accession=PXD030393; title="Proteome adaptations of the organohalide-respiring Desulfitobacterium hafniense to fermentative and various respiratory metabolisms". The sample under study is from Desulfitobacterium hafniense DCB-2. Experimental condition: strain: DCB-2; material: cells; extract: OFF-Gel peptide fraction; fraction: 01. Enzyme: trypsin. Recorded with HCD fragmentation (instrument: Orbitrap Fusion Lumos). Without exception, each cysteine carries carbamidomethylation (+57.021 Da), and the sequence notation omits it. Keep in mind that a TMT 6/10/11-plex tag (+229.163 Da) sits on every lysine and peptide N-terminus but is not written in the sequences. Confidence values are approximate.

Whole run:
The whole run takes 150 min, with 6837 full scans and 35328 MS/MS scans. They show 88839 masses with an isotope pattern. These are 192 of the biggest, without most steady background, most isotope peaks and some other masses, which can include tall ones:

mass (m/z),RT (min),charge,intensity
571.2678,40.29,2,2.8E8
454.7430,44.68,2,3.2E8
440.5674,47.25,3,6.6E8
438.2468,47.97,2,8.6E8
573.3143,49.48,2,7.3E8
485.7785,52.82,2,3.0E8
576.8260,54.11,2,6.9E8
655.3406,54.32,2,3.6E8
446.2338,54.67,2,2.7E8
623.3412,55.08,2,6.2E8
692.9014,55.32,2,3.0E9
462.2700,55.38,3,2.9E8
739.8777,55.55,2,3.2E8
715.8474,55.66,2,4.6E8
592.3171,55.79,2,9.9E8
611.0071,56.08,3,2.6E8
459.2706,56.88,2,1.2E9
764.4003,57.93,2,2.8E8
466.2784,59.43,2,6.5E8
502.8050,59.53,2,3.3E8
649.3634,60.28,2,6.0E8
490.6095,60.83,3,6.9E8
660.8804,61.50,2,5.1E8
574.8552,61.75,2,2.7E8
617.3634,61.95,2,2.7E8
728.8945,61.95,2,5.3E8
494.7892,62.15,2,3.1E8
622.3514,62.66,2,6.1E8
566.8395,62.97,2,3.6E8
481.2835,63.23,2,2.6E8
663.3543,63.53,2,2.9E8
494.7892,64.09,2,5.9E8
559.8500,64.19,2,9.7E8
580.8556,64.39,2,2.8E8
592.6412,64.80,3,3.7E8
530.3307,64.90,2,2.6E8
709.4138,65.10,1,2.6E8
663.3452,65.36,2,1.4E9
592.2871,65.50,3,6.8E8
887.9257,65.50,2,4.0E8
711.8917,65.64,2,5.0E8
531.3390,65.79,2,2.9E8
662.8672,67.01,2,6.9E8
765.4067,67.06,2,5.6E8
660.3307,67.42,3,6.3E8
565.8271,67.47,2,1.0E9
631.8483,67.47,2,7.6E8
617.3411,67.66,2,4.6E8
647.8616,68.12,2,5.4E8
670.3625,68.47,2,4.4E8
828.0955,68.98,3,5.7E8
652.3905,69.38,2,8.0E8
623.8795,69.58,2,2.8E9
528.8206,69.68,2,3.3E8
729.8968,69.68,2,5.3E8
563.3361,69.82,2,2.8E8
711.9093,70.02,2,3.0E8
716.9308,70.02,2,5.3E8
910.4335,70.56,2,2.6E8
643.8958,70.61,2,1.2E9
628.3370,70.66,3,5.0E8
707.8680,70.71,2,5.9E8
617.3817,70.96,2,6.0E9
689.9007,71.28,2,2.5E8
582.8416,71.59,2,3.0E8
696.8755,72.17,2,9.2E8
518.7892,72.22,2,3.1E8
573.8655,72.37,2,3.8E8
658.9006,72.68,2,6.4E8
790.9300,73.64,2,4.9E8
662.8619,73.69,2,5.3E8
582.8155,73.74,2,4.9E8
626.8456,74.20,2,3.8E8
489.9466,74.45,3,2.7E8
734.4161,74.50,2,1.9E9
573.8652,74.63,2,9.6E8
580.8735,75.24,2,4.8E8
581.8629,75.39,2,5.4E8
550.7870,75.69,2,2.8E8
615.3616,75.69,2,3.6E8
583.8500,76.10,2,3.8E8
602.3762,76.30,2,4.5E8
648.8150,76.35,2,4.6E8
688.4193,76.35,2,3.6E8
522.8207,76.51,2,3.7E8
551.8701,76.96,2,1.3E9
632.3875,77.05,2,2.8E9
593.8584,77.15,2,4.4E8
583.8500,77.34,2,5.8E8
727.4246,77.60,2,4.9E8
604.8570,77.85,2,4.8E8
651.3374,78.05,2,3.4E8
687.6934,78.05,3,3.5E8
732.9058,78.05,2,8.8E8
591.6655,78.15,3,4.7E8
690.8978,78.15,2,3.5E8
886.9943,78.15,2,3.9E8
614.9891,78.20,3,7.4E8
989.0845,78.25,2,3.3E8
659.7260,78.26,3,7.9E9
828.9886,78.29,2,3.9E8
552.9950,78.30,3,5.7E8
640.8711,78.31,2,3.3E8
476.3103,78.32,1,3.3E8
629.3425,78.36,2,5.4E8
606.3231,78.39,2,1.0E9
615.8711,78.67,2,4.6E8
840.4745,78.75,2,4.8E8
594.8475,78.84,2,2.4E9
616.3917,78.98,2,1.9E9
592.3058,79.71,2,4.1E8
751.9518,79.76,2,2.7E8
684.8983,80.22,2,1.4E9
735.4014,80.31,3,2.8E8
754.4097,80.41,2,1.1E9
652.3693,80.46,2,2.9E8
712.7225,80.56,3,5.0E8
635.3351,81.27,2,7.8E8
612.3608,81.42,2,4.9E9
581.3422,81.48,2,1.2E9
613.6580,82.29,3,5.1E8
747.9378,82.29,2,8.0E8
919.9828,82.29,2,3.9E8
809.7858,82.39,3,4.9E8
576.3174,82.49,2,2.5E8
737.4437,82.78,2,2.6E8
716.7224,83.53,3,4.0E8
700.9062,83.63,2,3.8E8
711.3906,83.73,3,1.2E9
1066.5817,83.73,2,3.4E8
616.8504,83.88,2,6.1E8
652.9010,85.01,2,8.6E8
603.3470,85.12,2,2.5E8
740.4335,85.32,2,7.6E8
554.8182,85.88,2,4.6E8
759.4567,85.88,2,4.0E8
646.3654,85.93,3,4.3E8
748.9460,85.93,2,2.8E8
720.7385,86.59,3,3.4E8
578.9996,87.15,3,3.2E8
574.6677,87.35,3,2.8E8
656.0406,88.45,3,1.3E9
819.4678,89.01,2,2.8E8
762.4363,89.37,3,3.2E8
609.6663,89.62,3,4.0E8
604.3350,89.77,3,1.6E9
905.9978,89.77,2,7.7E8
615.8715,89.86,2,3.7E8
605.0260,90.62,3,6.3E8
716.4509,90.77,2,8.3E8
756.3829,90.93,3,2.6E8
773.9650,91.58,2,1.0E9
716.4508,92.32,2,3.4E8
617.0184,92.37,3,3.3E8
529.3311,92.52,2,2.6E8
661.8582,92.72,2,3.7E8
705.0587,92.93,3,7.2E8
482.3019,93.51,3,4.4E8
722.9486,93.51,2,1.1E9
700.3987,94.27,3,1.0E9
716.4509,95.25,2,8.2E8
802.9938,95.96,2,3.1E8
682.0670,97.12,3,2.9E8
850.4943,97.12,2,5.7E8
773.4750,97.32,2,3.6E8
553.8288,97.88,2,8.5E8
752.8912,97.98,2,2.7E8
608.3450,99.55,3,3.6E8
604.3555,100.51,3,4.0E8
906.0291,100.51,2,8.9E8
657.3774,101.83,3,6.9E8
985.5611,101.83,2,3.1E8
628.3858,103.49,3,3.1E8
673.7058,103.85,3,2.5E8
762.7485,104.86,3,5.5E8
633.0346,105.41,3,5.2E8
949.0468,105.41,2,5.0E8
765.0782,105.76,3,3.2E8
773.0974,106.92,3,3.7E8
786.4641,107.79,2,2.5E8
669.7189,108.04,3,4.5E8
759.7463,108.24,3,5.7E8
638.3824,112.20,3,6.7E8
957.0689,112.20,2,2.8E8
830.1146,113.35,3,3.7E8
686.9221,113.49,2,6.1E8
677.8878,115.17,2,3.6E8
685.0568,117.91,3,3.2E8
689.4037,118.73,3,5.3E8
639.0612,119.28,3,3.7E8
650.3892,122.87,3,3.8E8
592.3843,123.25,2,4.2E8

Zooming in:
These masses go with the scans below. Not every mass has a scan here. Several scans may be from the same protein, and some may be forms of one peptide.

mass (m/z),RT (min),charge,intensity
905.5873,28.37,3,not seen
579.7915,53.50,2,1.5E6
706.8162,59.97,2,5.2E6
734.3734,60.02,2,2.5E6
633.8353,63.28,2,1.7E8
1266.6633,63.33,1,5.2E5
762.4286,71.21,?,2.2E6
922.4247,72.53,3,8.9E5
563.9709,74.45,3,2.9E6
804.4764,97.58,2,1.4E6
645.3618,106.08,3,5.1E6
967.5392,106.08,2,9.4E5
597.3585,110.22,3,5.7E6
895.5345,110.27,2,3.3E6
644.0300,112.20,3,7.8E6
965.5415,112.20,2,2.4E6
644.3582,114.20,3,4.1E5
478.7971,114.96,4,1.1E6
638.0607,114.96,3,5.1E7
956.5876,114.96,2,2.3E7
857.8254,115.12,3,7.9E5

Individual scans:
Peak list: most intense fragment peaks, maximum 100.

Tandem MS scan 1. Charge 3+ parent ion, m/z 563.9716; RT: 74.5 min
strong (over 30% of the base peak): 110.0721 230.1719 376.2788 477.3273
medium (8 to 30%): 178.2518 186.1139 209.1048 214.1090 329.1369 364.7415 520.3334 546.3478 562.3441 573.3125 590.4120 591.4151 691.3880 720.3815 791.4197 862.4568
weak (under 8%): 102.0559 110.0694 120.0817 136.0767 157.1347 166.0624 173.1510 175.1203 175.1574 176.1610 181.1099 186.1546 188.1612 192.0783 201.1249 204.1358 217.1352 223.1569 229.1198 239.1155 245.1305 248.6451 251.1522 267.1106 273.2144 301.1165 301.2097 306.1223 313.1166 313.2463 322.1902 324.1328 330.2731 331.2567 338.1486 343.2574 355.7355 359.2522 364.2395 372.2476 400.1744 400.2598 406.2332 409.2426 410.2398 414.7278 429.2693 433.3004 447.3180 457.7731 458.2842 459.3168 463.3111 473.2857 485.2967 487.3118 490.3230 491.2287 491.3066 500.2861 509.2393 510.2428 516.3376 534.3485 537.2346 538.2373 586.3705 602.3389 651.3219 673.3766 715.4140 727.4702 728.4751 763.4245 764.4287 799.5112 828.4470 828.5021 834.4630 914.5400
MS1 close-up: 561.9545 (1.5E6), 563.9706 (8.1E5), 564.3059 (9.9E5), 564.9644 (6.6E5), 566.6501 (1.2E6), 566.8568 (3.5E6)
Match: IDDFAAHEADK (confidence 99%)
Source protein: Uncharacterized protein (Dhaf_1427, B8FNV7)
Ion assignments:
376.2788: y1
230.1719: intact tag
110.0721: imm. H
573.3125: b3
862.4568: b6
791.4197: b5
562.3441: y3
691.3880: y4
720.3815: b4
491.3066: y2
120.0817: imm. F
458.2842: b2
414.7278: y5^2
673.3766: y4-H2O
834.4630: a6
343.2574: b1
763.4245: a5
102.0559: imm. E
828.4470: y5
338.1486: internal AHE
359.2522: y1-NH3

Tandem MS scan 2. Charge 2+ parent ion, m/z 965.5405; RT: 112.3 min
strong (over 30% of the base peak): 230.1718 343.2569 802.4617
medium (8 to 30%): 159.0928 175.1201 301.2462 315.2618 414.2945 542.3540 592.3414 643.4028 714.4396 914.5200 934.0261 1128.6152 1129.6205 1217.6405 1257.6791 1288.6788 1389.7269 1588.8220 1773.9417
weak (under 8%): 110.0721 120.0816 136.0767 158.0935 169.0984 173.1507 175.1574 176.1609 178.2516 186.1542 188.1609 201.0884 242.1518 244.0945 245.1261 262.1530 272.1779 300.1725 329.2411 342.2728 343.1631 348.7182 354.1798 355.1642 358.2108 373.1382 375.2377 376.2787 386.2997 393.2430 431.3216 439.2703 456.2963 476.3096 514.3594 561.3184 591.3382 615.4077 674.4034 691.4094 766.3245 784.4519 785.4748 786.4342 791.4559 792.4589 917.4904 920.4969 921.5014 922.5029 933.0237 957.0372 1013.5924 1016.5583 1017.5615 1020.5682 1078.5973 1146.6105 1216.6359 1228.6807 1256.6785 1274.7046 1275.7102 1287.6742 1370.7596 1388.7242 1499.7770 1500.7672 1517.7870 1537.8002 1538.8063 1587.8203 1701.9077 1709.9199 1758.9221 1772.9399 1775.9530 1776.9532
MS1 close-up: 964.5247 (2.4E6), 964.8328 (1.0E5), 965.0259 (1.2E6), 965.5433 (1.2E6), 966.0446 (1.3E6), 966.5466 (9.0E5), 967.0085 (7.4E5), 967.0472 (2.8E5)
Match: IAQTAAEVDQIWLSR (confidence 99%)
Source protein: D-lactate dehydrogenase (Cytochrome) (Dhaf_4382, B8FVI5)
Ion assignments:
230.1718: intact tag
802.4617: y6
343.2569: b1
315.2618: a1
414.2945: b2
175.1201: y1
542.3540: b3
914.5200: b7
1129.6205: b9+i
714.4396: b5
1128.6152: b9
159.0928: imm. W
643.4028: b4
785.4748: b6
1017.5615: y8+i
1016.5583: y8
561.3184: y4
158.0935: y1-NH3
245.1261: y2-NH3
300.1725: internal IW
1256.6785: b10
1287.6742: y11
272.1779: internal IW-CO
244.0945: internal DQ
1013.5924: b8
262.1530: y2
514.3594: a3
1388.7242: y12
386.2997: a2
343.1631: internal VDQ
1216.6359: y10
242.1518: internal QI
615.4077: a4
1587.8203: y14
1538.8063: b12-NH3
375.2377: y3
674.4034: y5
201.0884: internal AE
917.4904: y7
784.4519: y6-H2O
1228.6807: a10
358.2108: y3-NH3
Another precursor seems to contribute: VFDVTEVGM[+15.9949]FTPALR, 2+, precursor 964.02. Ions: y4 456.2963, b2 476.3096, b3 591.3382, b5 791.4559, b6 920.4969

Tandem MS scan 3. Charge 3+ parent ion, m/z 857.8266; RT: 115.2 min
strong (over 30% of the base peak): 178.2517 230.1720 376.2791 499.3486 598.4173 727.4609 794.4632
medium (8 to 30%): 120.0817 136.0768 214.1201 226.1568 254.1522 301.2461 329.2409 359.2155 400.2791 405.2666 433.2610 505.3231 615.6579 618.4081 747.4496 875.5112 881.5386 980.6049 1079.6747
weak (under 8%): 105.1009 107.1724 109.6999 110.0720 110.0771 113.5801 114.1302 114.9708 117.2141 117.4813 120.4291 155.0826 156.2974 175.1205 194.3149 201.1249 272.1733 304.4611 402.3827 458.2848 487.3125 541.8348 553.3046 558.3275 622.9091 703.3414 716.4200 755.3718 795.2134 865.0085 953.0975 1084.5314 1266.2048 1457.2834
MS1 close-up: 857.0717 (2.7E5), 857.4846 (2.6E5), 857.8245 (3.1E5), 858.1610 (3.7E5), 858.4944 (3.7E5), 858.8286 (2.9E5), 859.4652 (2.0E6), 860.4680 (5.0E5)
Match: VAVVEPGVVNFDLQQELEK (confidence 99%)
Source protein: D-lactate dehydrogenase (Cytochrome) (Dhaf_4382, B8FVI5)
Ion assignments:
727.4609: b5
230.1720: intact tag
499.3486: b3
376.2791: y1
598.4173: b4
881.5386: b7
980.6049: b8
400.2791: b2
505.3231: y2
875.5112: y5
747.4496: y4
329.2409: b1
301.2461: a1
120.0817: imm. F
618.4081: y3
1079.6747: b9
214.1201: internal VN
254.1522: internal PGV
487.3125: y2-H2O
155.0826: internal PG

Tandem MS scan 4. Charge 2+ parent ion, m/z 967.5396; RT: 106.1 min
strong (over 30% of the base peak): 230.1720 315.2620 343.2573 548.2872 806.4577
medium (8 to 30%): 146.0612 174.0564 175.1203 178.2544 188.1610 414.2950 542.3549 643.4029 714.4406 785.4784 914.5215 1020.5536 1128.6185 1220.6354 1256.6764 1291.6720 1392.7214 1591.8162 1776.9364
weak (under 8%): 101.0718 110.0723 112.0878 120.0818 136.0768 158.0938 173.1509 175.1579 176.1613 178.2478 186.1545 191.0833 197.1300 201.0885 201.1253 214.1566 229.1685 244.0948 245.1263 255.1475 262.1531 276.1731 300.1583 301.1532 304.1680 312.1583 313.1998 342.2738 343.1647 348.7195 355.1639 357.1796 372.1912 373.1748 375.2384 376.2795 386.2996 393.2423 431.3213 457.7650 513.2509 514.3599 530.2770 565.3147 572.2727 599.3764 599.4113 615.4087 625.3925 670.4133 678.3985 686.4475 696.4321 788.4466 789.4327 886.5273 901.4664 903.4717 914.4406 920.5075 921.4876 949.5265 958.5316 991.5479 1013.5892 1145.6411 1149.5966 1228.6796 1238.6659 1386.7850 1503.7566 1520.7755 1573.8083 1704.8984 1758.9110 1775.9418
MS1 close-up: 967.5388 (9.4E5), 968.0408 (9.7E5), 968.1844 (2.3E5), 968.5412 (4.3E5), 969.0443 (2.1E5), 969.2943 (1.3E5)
Against scan 2, this peptide measures about 4.00 Da heavier. Recurring here: scan 2's b6, b7, b8, b9, b10, y1, y2 and y3. Moved by the same mass: that scan's y4 to 565.3147, y5 to 678.3985, y6 to 806.4577, y7 to 921.4876, y8 to 1020.5536.
Match: IAQTAAEVDQIW[+3.9949]LSR (confidence 90%)
Source protein: D-lactate dehydrogenase (Cytochrome) (Dhaf_4382, B8FVI5)
Ion assignments:
230.1720: intact tag
806.4577: y6
343.2573: b1
315.2620: a1
548.2872: y4-NH3
414.2950: b2
542.3549: b3
914.5215: b7
1591.8162: y14
1128.6185: b9
175.1203: y1
714.4406: b5
1291.6720: y11
643.4029: b4
785.4784: b6
1392.7214: y12
1256.6764: b10
1020.5536: y8
1220.6354: y10
244.0948: internal DQ
245.1263: y2-NH3
789.4327: y6-NH3
615.4087: a4
788.4466: y6-H2O
921.4876: y7
158.0938: y1-NH3
1013.5892: b8
514.3599: a3
1520.7755: y13
262.1531: y2
1149.5966: y9
1503.7566: y13-NH3
386.2996: a2
375.2384: y3
304.1680: internal IW[+3.9949]
343.1647: internal VDQ
678.3985: y5
201.0885: internal AE
886.5273: a7
565.3147: y4
958.5316: precursor-H2O^2
201.1253: internal LS
276.1731: internal IW[+3.9949]-CO
373.1748: internal TAAE
625.3925: b4-H2O
112.0878: imm. R-NH3
1228.6796: a10
686.4475: a5
301.1532: internal AQT
903.4717: y7-H2O
357.1796: internal DQI
1573.8083: y14-H2O
300.1583: internal AEV
1238.6659: b10-H2O
696.4321: b5-H2O
372.1912: internal AQTA
101.0718: imm. Q

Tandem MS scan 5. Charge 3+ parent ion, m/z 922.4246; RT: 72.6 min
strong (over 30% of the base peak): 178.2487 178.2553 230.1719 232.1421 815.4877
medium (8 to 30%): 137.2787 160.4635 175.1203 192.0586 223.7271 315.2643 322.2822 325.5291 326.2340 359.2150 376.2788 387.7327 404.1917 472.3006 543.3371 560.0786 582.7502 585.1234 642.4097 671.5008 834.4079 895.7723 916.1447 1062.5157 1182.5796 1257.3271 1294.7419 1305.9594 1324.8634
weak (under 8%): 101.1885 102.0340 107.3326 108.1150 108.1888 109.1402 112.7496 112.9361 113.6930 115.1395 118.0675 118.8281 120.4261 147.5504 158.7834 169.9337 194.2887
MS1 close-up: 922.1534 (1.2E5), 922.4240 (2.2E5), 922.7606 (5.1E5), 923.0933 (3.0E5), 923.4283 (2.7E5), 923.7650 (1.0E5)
Match: no confident match

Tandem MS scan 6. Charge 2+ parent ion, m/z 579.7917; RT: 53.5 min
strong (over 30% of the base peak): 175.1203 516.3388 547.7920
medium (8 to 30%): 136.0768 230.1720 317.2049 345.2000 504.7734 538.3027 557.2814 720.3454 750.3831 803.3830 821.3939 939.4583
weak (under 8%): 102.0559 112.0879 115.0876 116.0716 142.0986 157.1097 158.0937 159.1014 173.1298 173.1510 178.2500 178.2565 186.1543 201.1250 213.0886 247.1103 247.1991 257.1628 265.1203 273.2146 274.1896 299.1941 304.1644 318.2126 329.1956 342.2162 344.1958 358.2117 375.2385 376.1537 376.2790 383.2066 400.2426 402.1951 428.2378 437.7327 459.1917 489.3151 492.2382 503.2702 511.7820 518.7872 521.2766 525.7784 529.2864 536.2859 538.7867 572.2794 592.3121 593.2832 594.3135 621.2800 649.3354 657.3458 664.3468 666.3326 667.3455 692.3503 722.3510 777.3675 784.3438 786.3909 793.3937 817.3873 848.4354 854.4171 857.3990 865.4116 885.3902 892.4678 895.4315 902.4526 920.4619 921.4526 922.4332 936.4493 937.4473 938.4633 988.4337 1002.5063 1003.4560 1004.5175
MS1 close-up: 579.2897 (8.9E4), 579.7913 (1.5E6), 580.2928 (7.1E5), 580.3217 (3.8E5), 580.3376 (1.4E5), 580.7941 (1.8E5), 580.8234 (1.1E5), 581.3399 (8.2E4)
Match: DM[+15.9949]EYTVR (confidence 99%)
Source protein: Catalase (Dhaf_1329, B8G267)
Ion assignments:
547.7920: precursor-CH4SO^2
175.1203: y1
750.3831: y6-CH4SO
557.2814: b3-CH4SO
317.2049: a1
821.3939: b5-CH4SO
720.3454: b4-CH4SO
230.1720: intact tag
345.2000: b1
136.0768: imm. Y
538.3027: y4
158.0937: y1-NH3
667.3455: y5
621.2800: b3
257.1628: y2-NH3
274.1896: y2
428.2378: b2-CH4SO
920.4619: b6-CH4SO
649.3354: y5-H2O
358.2117: y3-NH3
784.3438: b4
521.2766: y4-NH3
885.3902: b5
112.0879: imm. R-NH3
375.2385: y3
492.2382: b2
102.0559: imm. E
157.1097: y1-H2O
593.2832: a3
857.3990: a5

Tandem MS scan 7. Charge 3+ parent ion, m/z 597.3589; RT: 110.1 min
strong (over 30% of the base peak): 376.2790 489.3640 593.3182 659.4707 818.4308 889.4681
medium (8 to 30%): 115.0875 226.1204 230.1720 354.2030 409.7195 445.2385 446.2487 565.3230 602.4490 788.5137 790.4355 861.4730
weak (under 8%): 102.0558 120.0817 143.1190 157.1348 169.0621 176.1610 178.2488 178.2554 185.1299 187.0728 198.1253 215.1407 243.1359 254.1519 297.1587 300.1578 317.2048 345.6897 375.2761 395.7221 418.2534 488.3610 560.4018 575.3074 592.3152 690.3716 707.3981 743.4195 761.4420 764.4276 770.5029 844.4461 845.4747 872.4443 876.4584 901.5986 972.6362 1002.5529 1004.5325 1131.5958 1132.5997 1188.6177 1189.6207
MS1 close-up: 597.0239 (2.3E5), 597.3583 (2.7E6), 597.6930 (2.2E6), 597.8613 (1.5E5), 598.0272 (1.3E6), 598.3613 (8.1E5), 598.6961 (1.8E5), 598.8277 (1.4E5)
Match: SEFPQAIEGILK (confidence 99%)
Source protein: D-lactate dehydrogenase (Cytochrome) (Dhaf_4382, B8FVI5)
Ion assignments:
593.3182: b3
489.3640: y2
376.2790: y1
889.4681: b6
659.4707: y4
818.4308: b5
446.2487: b2
788.5137: y5
226.1204: internal PQ
230.1720: intact tag
565.3230: a3
861.4730: a6
790.4355: a5
602.4490: y3
1189.6207: b9+i
770.5029: y5-H2O
157.1348: internal AI-CO
1188.6177: b9
120.0817: imm. F
300.1578: internal IEG
297.1587: internal PQA
901.5986: y6
243.1359: internal IE
418.2534: a2
1002.5529: b7
690.3716: b4
575.3074: b3-H2O
317.2048: b1
185.1299: internal AI
972.6362: y7
187.0728: internal EG
1132.5997: b8+i
215.1407: internal IE-CO
1131.5958: b8
872.4443: b6-NH3
198.1253: internal PQ-CO
102.0558: imm. E
169.0621: internal EG-H2O

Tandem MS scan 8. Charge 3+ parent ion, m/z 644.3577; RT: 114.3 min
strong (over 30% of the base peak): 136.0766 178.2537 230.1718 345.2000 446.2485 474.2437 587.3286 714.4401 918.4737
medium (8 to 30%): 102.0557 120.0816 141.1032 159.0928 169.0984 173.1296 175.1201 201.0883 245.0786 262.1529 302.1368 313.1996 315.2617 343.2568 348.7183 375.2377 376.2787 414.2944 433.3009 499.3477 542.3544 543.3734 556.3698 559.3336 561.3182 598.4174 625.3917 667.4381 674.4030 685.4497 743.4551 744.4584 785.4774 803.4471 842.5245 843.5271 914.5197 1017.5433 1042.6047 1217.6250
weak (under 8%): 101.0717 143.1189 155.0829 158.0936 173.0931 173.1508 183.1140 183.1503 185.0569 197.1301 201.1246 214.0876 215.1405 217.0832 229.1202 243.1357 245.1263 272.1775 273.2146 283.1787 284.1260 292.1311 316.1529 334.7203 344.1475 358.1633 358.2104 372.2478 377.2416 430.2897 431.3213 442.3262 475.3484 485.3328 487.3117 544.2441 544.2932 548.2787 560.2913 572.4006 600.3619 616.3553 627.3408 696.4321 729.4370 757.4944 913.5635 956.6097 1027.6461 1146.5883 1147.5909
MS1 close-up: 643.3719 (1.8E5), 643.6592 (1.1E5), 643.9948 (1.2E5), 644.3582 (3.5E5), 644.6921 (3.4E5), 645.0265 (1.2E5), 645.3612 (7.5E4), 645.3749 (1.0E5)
Relative to scan 2, this peptide measures about 0.98 Da heavier. Shared peaks include that scan's b5, b6, b7, y1, y2, y3, y4 and y5. Shifted by that mass: that scan's y6 to 803.4471, y7 to 918.4737, y8 to 1017.5433, y10 to 1217.6250.
Match: IAQTAAEVDQ[+0.9840]IWLSR (confidence 99%)
Source protein: D-lactate dehydrogenase (Cytochrome) (Dhaf_4382, B8FVI5)
Ion assignments:
230.1718: intact tag
918.4737: y7
714.4401: b5
343.2568: b1
914.5197: b7
542.3544: b3
414.2944: b2
625.3917: b4-H2O
175.1201: y1
785.4774: b6
561.3182: y4
1017.5433: y8
674.4030: y5
315.2617: a1
803.4471: y6
102.0557: imm. E
375.2377: y3
262.1529: y2
159.0928: imm. W
1217.6250: y10
245.1263: y2-NH3
544.2932: y4-NH3
158.0936: y1-NH3
696.4321: b5-H2O
1147.5909: y9+i
101.0717: imm. Q
344.1475: internal EVD
1146.5883: y9
358.1633: internal DQ[+0.9840]I
544.2441: internal DQ[+0.9840]IW
358.2104: y3-NH3

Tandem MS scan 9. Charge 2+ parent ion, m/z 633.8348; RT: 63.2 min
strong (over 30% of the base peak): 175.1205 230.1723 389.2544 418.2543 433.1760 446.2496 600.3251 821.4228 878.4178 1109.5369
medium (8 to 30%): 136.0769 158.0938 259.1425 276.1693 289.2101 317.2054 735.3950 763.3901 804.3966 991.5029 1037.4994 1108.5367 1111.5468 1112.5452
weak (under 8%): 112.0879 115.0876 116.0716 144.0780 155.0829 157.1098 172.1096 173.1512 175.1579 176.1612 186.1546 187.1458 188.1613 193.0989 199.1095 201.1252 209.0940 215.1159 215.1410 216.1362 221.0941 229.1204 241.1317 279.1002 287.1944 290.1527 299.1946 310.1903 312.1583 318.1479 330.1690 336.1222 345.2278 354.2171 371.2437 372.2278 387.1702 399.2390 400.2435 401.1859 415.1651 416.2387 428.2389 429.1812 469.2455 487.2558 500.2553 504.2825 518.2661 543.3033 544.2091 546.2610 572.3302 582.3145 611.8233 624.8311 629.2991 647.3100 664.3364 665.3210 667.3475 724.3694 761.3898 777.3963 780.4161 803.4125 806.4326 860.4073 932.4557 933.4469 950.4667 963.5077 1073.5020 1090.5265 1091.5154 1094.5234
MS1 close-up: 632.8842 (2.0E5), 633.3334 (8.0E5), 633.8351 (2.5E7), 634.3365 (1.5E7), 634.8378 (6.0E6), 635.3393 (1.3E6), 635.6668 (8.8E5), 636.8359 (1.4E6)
Match: SEPGYDLTR (confidence 99%)
Source protein: D-lactate dehydrogenase (Cytochrome) (Dhaf_4382, B8FVI5)
Ion assignments:
878.4178: b6
821.4228: y7
389.2544: y3
446.2496: b2
175.1205: y1
433.1760: internal PGYD
230.1723: intact tag
600.3251: b4
418.2543: a2
317.2054: b1
136.0769: imm. Y
259.1425: y2-NH3
735.3950: a5
158.0938: y1-NH3
289.2101: a1
763.3901: b5
991.5029: b7
804.3966: y7-NH3
276.1693: y2
950.4667: y8
155.0829: internal PG
624.8311: precursor-H2O^2
318.1479: internal PGY
487.2558: y4-NH3
372.2278: y3-NH3
336.1222: internal GYD
504.2825: y4
546.2610: internal PGYDL
724.3694: y6
193.0989: internal GY-CO
215.1410: internal LT
279.1002: internal YD
201.1252: internal DL-CO
543.3033: b3
428.2389: b2-H2O
371.2437: y3-H2O
803.4125: y7-H2O
187.1458: internal LT-CO
860.4073: b6-H2O
572.3302: a4
112.0879: imm. R-NH3
932.4557: y8-H2O
582.3145: b4-H2O
667.3475: y5
647.3100: internal PGYDLT
229.1204: internal DL
963.5077: a7
221.0941: internal GY
330.1690: internal DLT
157.1098: y1-H2O
312.1583: internal DLT-H2O
933.4469: y8-NH3

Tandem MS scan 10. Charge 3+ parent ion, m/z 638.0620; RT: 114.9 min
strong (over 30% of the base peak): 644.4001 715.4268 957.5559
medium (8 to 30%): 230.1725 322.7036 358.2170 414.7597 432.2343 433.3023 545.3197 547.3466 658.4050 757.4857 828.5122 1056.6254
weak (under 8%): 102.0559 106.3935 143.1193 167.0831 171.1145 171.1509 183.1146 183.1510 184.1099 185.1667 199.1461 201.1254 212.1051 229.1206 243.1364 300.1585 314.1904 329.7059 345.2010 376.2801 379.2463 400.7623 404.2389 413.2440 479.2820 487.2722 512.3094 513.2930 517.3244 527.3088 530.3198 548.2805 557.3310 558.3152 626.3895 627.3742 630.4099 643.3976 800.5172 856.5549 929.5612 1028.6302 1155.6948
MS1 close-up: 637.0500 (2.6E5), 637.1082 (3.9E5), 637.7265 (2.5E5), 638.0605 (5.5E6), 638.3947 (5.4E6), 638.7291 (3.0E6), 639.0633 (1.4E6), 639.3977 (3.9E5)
Match: DSILGLEVVLPNGK (confidence 99%)
Source protein: D-lactate dehydrogenase (Cytochrome) (Dhaf_4382, B8FVI5)
Ion assignments:
644.4001: y4
715.4268: b5
957.5559: b7
828.5122: b6
547.3466: y3
658.4050: b4
433.3023: y2
545.3197: b3
1056.6254: b8
322.7036: y4^2
230.1725: intact tag
757.4857: y5
432.2343: b2
530.3198: y3-NH3
517.3244: a3
376.2801: y1
102.0559: imm. E
314.1904: y4-NH3^2
800.5172: a6
627.3742: y4-NH3
929.5612: a7
143.1193: internal LG-CO
243.1364: internal LE
171.1145: internal LG
300.1585: internal GLE
212.1051: internal PN
345.2010: b1
1155.6948: b9
856.5549: y6
626.3895: y4-H2O
404.2389: a2
201.1254: internal SI
630.4099: a4
1028.6302: a8
229.1206: internal EV
171.1509: internal VV-CO
379.2463: y5^2
527.3088: b3-H2O
184.1099: internal PN-CO
183.1146: internal SI-H2O
413.2440: internal LGLE
199.1461: internal VV

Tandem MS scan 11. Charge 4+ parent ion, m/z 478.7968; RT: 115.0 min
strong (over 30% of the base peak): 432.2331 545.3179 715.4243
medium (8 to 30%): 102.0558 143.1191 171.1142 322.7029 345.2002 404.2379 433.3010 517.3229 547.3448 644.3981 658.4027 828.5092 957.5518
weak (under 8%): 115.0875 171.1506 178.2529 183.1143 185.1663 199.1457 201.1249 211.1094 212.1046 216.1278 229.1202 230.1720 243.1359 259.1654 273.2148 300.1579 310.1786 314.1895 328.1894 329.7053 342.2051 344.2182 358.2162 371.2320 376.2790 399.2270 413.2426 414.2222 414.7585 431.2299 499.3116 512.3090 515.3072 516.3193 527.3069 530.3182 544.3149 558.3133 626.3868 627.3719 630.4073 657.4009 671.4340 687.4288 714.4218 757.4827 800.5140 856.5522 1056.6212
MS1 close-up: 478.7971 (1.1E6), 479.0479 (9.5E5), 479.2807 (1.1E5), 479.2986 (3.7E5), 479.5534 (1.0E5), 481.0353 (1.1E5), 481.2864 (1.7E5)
Same neutral mass as scan 10, in a different charge state and at about the same time. The peaks in common include scan 10's b8, y1, y2, y3, y4, y4^2, y5 and y6.
Match: DSILGLEVVLPNGK (confidence 99%)
Source protein: D-lactate dehydrogenase (Cytochrome) (Dhaf_4382, B8FVI5)
Ion assignments:
715.4243: b5
545.3179: b3
432.2331: b2
644.3981: y4
658.4027: b4
517.3229: a3
547.3448: y3
433.3010: y2
143.1191: internal LG-CO
957.5518: b7
828.5092: b6
322.7029: y4^2
102.0558: imm. E
404.2379: a2
345.2002: b1
171.1142: internal LG
800.5140: a6
300.1579: internal GLE
230.1720: intact tag
530.3182: y3-NH3
314.1895: y4-NH3^2
229.1202: internal EV
243.1359: internal LE
627.3719: y4-NH3
527.3069: b3-H2O
201.1249: internal SI
630.4073: a4
399.2270: internal GLEV
376.2790: y1
757.4827: y5
212.1046: internal PN
414.2222: b2-H2O
328.1894: internal EVV
1056.6212: b8
687.4288: a5
199.1457: internal VV
171.1506: internal VV-CO
342.2051: internal LEV
183.1143: internal SI-H2O
856.5522: y6
310.1786: internal EVV-H2O
626.3868: y4-H2O
371.2320: internal SILG
413.2426: internal LGLE
211.1094: internal EV-H2O

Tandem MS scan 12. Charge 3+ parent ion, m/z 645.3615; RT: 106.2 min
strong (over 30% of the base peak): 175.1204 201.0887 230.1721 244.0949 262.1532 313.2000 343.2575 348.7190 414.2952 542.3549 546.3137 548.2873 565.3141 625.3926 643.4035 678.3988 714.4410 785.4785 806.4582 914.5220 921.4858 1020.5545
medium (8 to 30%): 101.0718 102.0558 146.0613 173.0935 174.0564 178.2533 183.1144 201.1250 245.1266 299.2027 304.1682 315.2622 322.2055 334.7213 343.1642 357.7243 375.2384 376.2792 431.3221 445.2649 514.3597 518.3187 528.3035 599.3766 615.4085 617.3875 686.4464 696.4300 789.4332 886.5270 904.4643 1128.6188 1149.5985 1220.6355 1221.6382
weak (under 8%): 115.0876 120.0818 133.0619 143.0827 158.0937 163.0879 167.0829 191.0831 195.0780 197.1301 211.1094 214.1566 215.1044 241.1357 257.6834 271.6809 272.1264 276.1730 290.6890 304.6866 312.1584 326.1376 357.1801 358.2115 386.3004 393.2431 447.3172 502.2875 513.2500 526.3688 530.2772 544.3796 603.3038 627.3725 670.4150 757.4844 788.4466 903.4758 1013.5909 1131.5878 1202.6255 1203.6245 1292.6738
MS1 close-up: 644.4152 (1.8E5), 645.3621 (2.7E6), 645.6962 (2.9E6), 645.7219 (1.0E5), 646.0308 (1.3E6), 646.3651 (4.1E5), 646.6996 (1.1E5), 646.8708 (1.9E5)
The same neutral mass as scan 4, at another charge and at about the same time. Recurring here: scan 4's y3, y4, y5, y6, y7, y8, y9 and y10.
Match: IAQTAAEVDQIW[+3.9949]LSR (confidence 90%)
Source protein: D-lactate dehydrogenase (Cytochrome) (Dhaf_4382, B8FVI5)
Ion assignments:
643.4035: b4
921.4858: y7
714.4410: b5
914.5220: b7
542.3549: b3
785.4785: b6
565.3141: y4
414.2952: b2
625.3926: b4-H2O
806.4582: y6
678.3988: y5
1020.5545: y8
230.1721: intact tag
343.2575: b1
548.2873: y4-NH3
244.0949: internal DQ
175.1204: y1
262.1532: y2
201.0887: internal AE
375.2384: y3
1221.6382: y10+i
1220.6355: y10
1149.5985: y9
789.4332: y6-NH3
315.2622: a1
102.0558: imm. E
886.5270: a7
615.4085: a4
686.4464: a5
343.1642: internal VDQ
173.0935: internal TA
304.1682: internal IW[+3.9949]
696.4300: b5-H2O
1128.6188: b9
201.1250: internal LS
245.1266: y2-NH3
904.4643: y7-NH3
514.3597: a3
183.1144: internal LS-H2O
101.0718: imm. Q
757.4844: a6
357.1801: internal DQI
158.0937: y1-NH3
1131.5878: y9-H2O
1013.5909: b8
215.1044: internal VD
276.1730: internal IW[+3.9949]-CO
903.4758: y7-H2O
143.0827: internal AA
788.4466: y6-H2O
386.3004: a2
358.2115: y3-NH3
272.1264: internal AAE
1203.6245: y10-H2O+i
115.0876: internal AA-CO
1202.6255: y10-H2O

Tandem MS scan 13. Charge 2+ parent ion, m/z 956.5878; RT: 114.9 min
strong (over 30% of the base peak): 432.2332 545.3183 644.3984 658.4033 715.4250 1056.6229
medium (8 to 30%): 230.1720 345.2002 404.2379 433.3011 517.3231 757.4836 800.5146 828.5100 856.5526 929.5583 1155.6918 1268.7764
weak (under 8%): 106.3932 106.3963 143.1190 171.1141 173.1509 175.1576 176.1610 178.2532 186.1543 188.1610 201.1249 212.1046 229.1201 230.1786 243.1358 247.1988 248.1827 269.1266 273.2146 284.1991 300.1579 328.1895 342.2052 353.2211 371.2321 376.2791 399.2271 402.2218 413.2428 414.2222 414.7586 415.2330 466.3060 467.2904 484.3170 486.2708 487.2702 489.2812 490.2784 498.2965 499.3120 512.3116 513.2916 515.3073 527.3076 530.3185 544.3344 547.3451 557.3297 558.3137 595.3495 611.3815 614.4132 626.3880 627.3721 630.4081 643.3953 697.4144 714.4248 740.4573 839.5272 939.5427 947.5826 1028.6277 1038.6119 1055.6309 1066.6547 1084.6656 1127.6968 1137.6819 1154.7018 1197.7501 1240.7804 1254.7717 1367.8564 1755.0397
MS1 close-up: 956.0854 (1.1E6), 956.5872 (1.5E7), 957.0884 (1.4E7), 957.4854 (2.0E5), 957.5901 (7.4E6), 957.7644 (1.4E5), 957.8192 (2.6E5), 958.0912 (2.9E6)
Same neutral mass as scan 11, at another charge and at about the same time. Recurring here: scan 11's b6, b8, y1, y2, y3, y4, y5 and y6.
Match: DSILGLEVVLPNGK (confidence 99%)
Source protein: D-lactate dehydrogenase (Cytochrome) (Dhaf_4382, B8FVI5)
Ion assignments:
644.3984: y4
432.2332: b2
715.4250: b5
545.3183: b3
1056.6229: b8
658.4033: b4
757.4836: y5
230.1720: intact tag
828.5100: b6
517.3231: a3
1155.6918: b9
345.2002: b1
433.3011: y2
404.2379: a2
856.5526: y6
800.5146: a6
1268.7764: b10
376.2791: y1
547.3451: y3
630.4081: a4
627.3721: y4-NH3
1254.7717: y10
1084.6656: y8
399.2271: internal GLEV
1028.6277: a8
300.1579: internal GLE
527.3076: b3-H2O
1127.6968: a9
626.3880: y4-H2O
414.2222: b2-H2O
413.2428: internal LGLE
939.5427: b7-H2O
1367.8564: y11
171.1141: internal LG
530.3185: y3-NH3
740.4573: y5-NH3
1197.7501: y9
1137.6819: b9-H2O
1038.6119: b8-H2O
229.1201: internal EV
243.1358: internal LE
342.2052: internal LEV
328.1895: internal EVV
371.2321: internal SILG
201.1249: internal SI
1066.6547: y8-H2O
947.5826: precursor-H2O^2
839.5272: y6-NH3
284.1991: internal ILG
269.1266: internal PNG
143.1190: internal LG-CO
212.1046: internal PN
697.4144: b5-H2O
1240.7804: a10

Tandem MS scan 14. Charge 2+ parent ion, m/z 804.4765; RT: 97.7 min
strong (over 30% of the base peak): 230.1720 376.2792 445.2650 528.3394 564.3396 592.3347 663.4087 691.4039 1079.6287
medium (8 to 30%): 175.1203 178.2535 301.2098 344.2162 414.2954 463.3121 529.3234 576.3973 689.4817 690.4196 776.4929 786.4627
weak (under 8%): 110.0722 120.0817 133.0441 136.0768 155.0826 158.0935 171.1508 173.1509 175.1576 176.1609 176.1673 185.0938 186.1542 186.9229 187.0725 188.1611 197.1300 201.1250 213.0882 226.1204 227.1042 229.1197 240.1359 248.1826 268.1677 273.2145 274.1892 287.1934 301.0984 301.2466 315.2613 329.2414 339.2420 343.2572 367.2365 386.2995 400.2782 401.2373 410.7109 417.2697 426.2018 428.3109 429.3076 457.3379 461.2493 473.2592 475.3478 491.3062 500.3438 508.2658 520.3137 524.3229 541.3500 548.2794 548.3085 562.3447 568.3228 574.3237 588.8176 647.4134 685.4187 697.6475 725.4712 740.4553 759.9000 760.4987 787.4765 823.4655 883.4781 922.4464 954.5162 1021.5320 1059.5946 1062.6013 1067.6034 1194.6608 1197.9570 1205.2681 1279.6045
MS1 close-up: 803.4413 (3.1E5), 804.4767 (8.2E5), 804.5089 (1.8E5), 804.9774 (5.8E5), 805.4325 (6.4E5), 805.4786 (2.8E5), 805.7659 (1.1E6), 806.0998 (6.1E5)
Match: AIDPQEALPGLVR (confidence 99%)
Source protein: Acetyl xylan esterase (Dhaf_0284, B8G0T3)
Ion assignments:
230.1720: intact tag
1079.6287: y10
529.3234: b3
175.1203: y1
414.2954: b2
301.2098: b1
273.2145: a1
524.3229: y5-NH3
954.5162: b7
541.3500: y5
725.4712: y7
883.4781: b6
386.2995: a2
1067.6034: b8
1194.6608: y11
274.1892: y2
158.0935: y1-NH3
1062.6013: y10-NH3

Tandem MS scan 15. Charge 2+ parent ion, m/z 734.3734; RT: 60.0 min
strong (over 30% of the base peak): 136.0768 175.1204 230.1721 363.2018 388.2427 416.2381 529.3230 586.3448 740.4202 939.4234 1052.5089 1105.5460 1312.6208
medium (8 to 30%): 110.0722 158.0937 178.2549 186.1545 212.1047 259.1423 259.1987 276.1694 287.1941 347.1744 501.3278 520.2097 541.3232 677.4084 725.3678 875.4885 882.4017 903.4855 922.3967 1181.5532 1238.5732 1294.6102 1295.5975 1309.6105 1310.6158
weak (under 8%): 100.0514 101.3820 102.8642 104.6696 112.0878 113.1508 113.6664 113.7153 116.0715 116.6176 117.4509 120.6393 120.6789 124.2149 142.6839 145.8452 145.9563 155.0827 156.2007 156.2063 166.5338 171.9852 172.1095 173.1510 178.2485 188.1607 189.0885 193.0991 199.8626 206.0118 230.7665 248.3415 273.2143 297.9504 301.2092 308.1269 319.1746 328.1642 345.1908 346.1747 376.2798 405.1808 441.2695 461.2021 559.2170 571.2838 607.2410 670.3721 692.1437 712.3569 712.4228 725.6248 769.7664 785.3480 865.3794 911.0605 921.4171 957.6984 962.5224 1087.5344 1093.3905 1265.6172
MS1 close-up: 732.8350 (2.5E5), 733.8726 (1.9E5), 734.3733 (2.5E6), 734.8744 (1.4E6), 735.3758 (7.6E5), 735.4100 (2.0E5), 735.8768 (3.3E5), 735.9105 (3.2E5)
Match: GEIGPGYSDSTR (confidence 99%)
Source protein: Catalase (Dhaf_1329, B8G267)
Ion assignments:
363.2018: y3
416.2381: b2
230.1721: intact tag
175.1204: y1
586.3448: b4
388.2427: a2
740.4202: b6
939.4234: y9
529.3230: b3
1052.5089: y10
136.0768: imm. Y
1105.5460: b9
882.4017: y8
501.3278: a3
287.1941: b1
158.0937: y1-NH3
875.4885: a7
903.4855: b7
212.1047: internal GPG
259.1423: y2-NH3
725.3678: precursor-H2O^2
520.2097: internal PGYSD
259.1987: a1
922.3967: y9-NH3
1181.5532: y11
276.1694: y2
712.4228: a6
346.1747: y3-NH3
785.3480: y7
921.4171: y9-H2O
461.2021: y4-NH3
155.0827: internal GP
345.1908: y3-H2O
405.1808: internal PGYS
189.0885: internal ST
1087.5344: b9-H2O
865.3794: y8-NH3
112.0878: imm. R-NH3
607.2410: internal PGYSDS
308.1269: internal GYS

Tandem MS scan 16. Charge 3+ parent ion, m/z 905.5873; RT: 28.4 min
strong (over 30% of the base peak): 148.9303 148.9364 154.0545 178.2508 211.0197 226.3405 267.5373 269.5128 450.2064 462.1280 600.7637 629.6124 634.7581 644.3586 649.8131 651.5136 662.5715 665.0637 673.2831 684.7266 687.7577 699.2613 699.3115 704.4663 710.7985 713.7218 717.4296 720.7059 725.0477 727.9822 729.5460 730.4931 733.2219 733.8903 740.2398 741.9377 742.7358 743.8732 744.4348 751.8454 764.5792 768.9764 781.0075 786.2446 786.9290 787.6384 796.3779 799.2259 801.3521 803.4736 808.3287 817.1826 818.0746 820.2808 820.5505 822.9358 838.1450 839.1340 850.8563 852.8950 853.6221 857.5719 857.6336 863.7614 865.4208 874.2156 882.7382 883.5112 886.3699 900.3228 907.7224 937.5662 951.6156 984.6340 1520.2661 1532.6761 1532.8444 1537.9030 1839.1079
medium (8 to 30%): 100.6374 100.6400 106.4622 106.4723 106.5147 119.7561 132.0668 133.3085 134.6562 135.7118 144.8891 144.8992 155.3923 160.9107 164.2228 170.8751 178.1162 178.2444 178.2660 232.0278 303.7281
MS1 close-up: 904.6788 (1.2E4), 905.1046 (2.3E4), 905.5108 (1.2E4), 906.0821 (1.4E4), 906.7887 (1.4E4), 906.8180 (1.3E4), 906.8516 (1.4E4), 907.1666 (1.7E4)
Match: unidentified

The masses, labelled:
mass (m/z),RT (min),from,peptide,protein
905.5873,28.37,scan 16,unlabelled,-
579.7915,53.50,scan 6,DM[+15.9949]EYTVR,Catalase (B8G267)
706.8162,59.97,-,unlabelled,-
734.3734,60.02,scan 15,GEIGPGYSDSTR,Catalase (B8G267)
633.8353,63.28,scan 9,SEPGYDLTR,D-lactate dehydrogenase (Cytochrome) (B8FVI5)
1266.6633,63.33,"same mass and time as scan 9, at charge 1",SEPGYDLTR,D-lactate dehydrogenase (Cytochrome) (B8FVI5)
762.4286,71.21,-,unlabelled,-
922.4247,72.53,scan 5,unlabelled,-
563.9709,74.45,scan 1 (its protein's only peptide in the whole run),IDDFAAHEADK,Uncharacterized protein (B8FNV7) (rests on one peptide)
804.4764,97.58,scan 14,AIDPQEALPGLVR,Acetyl xylan esterase (B8G0T3)
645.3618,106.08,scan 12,IAQTAAEVDQIW[+3.9949]LSR,D-lactate dehydrogenase (Cytochrome) (B8FVI5)
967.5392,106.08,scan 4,IAQTAAEVDQIW[+3.9949]LSR,D-lactate dehydrogenase (Cytochrome) (B8FVI5)
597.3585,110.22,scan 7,SEFPQAIEGILK,D-lactate dehydrogenase (Cytochrome) (B8FVI5)
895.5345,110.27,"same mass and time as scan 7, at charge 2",SEFPQAIEGILK,D-lactate dehydrogenase (Cytochrome) (B8FVI5)
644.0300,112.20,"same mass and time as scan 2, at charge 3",IAQTAAEVDQIWLSR,D-lactate dehydrogenase (Cytochrome) (B8FVI5)
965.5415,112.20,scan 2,IAQTAAEVDQIWLSR,D-lactate dehydrogenase (Cytochrome) (B8FVI5)
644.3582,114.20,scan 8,IAQTAAEVDQ[+0.9840]IWLSR,D-lactate dehydrogenase (Cytochrome) (B8FVI5)
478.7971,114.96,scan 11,DSILGLEVVLPNGK,D-lactate dehydrogenase (Cytochrome) (B8FVI5)
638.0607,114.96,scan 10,DSILGLEVVLPNGK,D-lactate dehydrogenase (Cytochrome) (B8FVI5)
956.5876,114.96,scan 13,DSILGLEVVLPNGK,D-lactate dehydrogenase (Cytochrome) (B8FVI5)
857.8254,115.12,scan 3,VAVVEPGVVNFDLQQELEK,D-lactate dehydrogenase (Cytochrome) (B8FVI5)

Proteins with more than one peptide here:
- Scans 2, 3, 4, 7, 8, 9, 10, 11, 12 and 13: 5 peptides of D-lactate dehydrogenase (Cytochrome) (Dhaf_4382, B8FVI5). These scans cover residues 105-123, 161-174, 185-193, 308-322 and 346-357 of its 459 residues.
- Scans 6 and 15: 2 peptides of Catalase (Dhaf_1329, B8G267). These scans cover residues 7-13 and 242-253 of its 276 residues.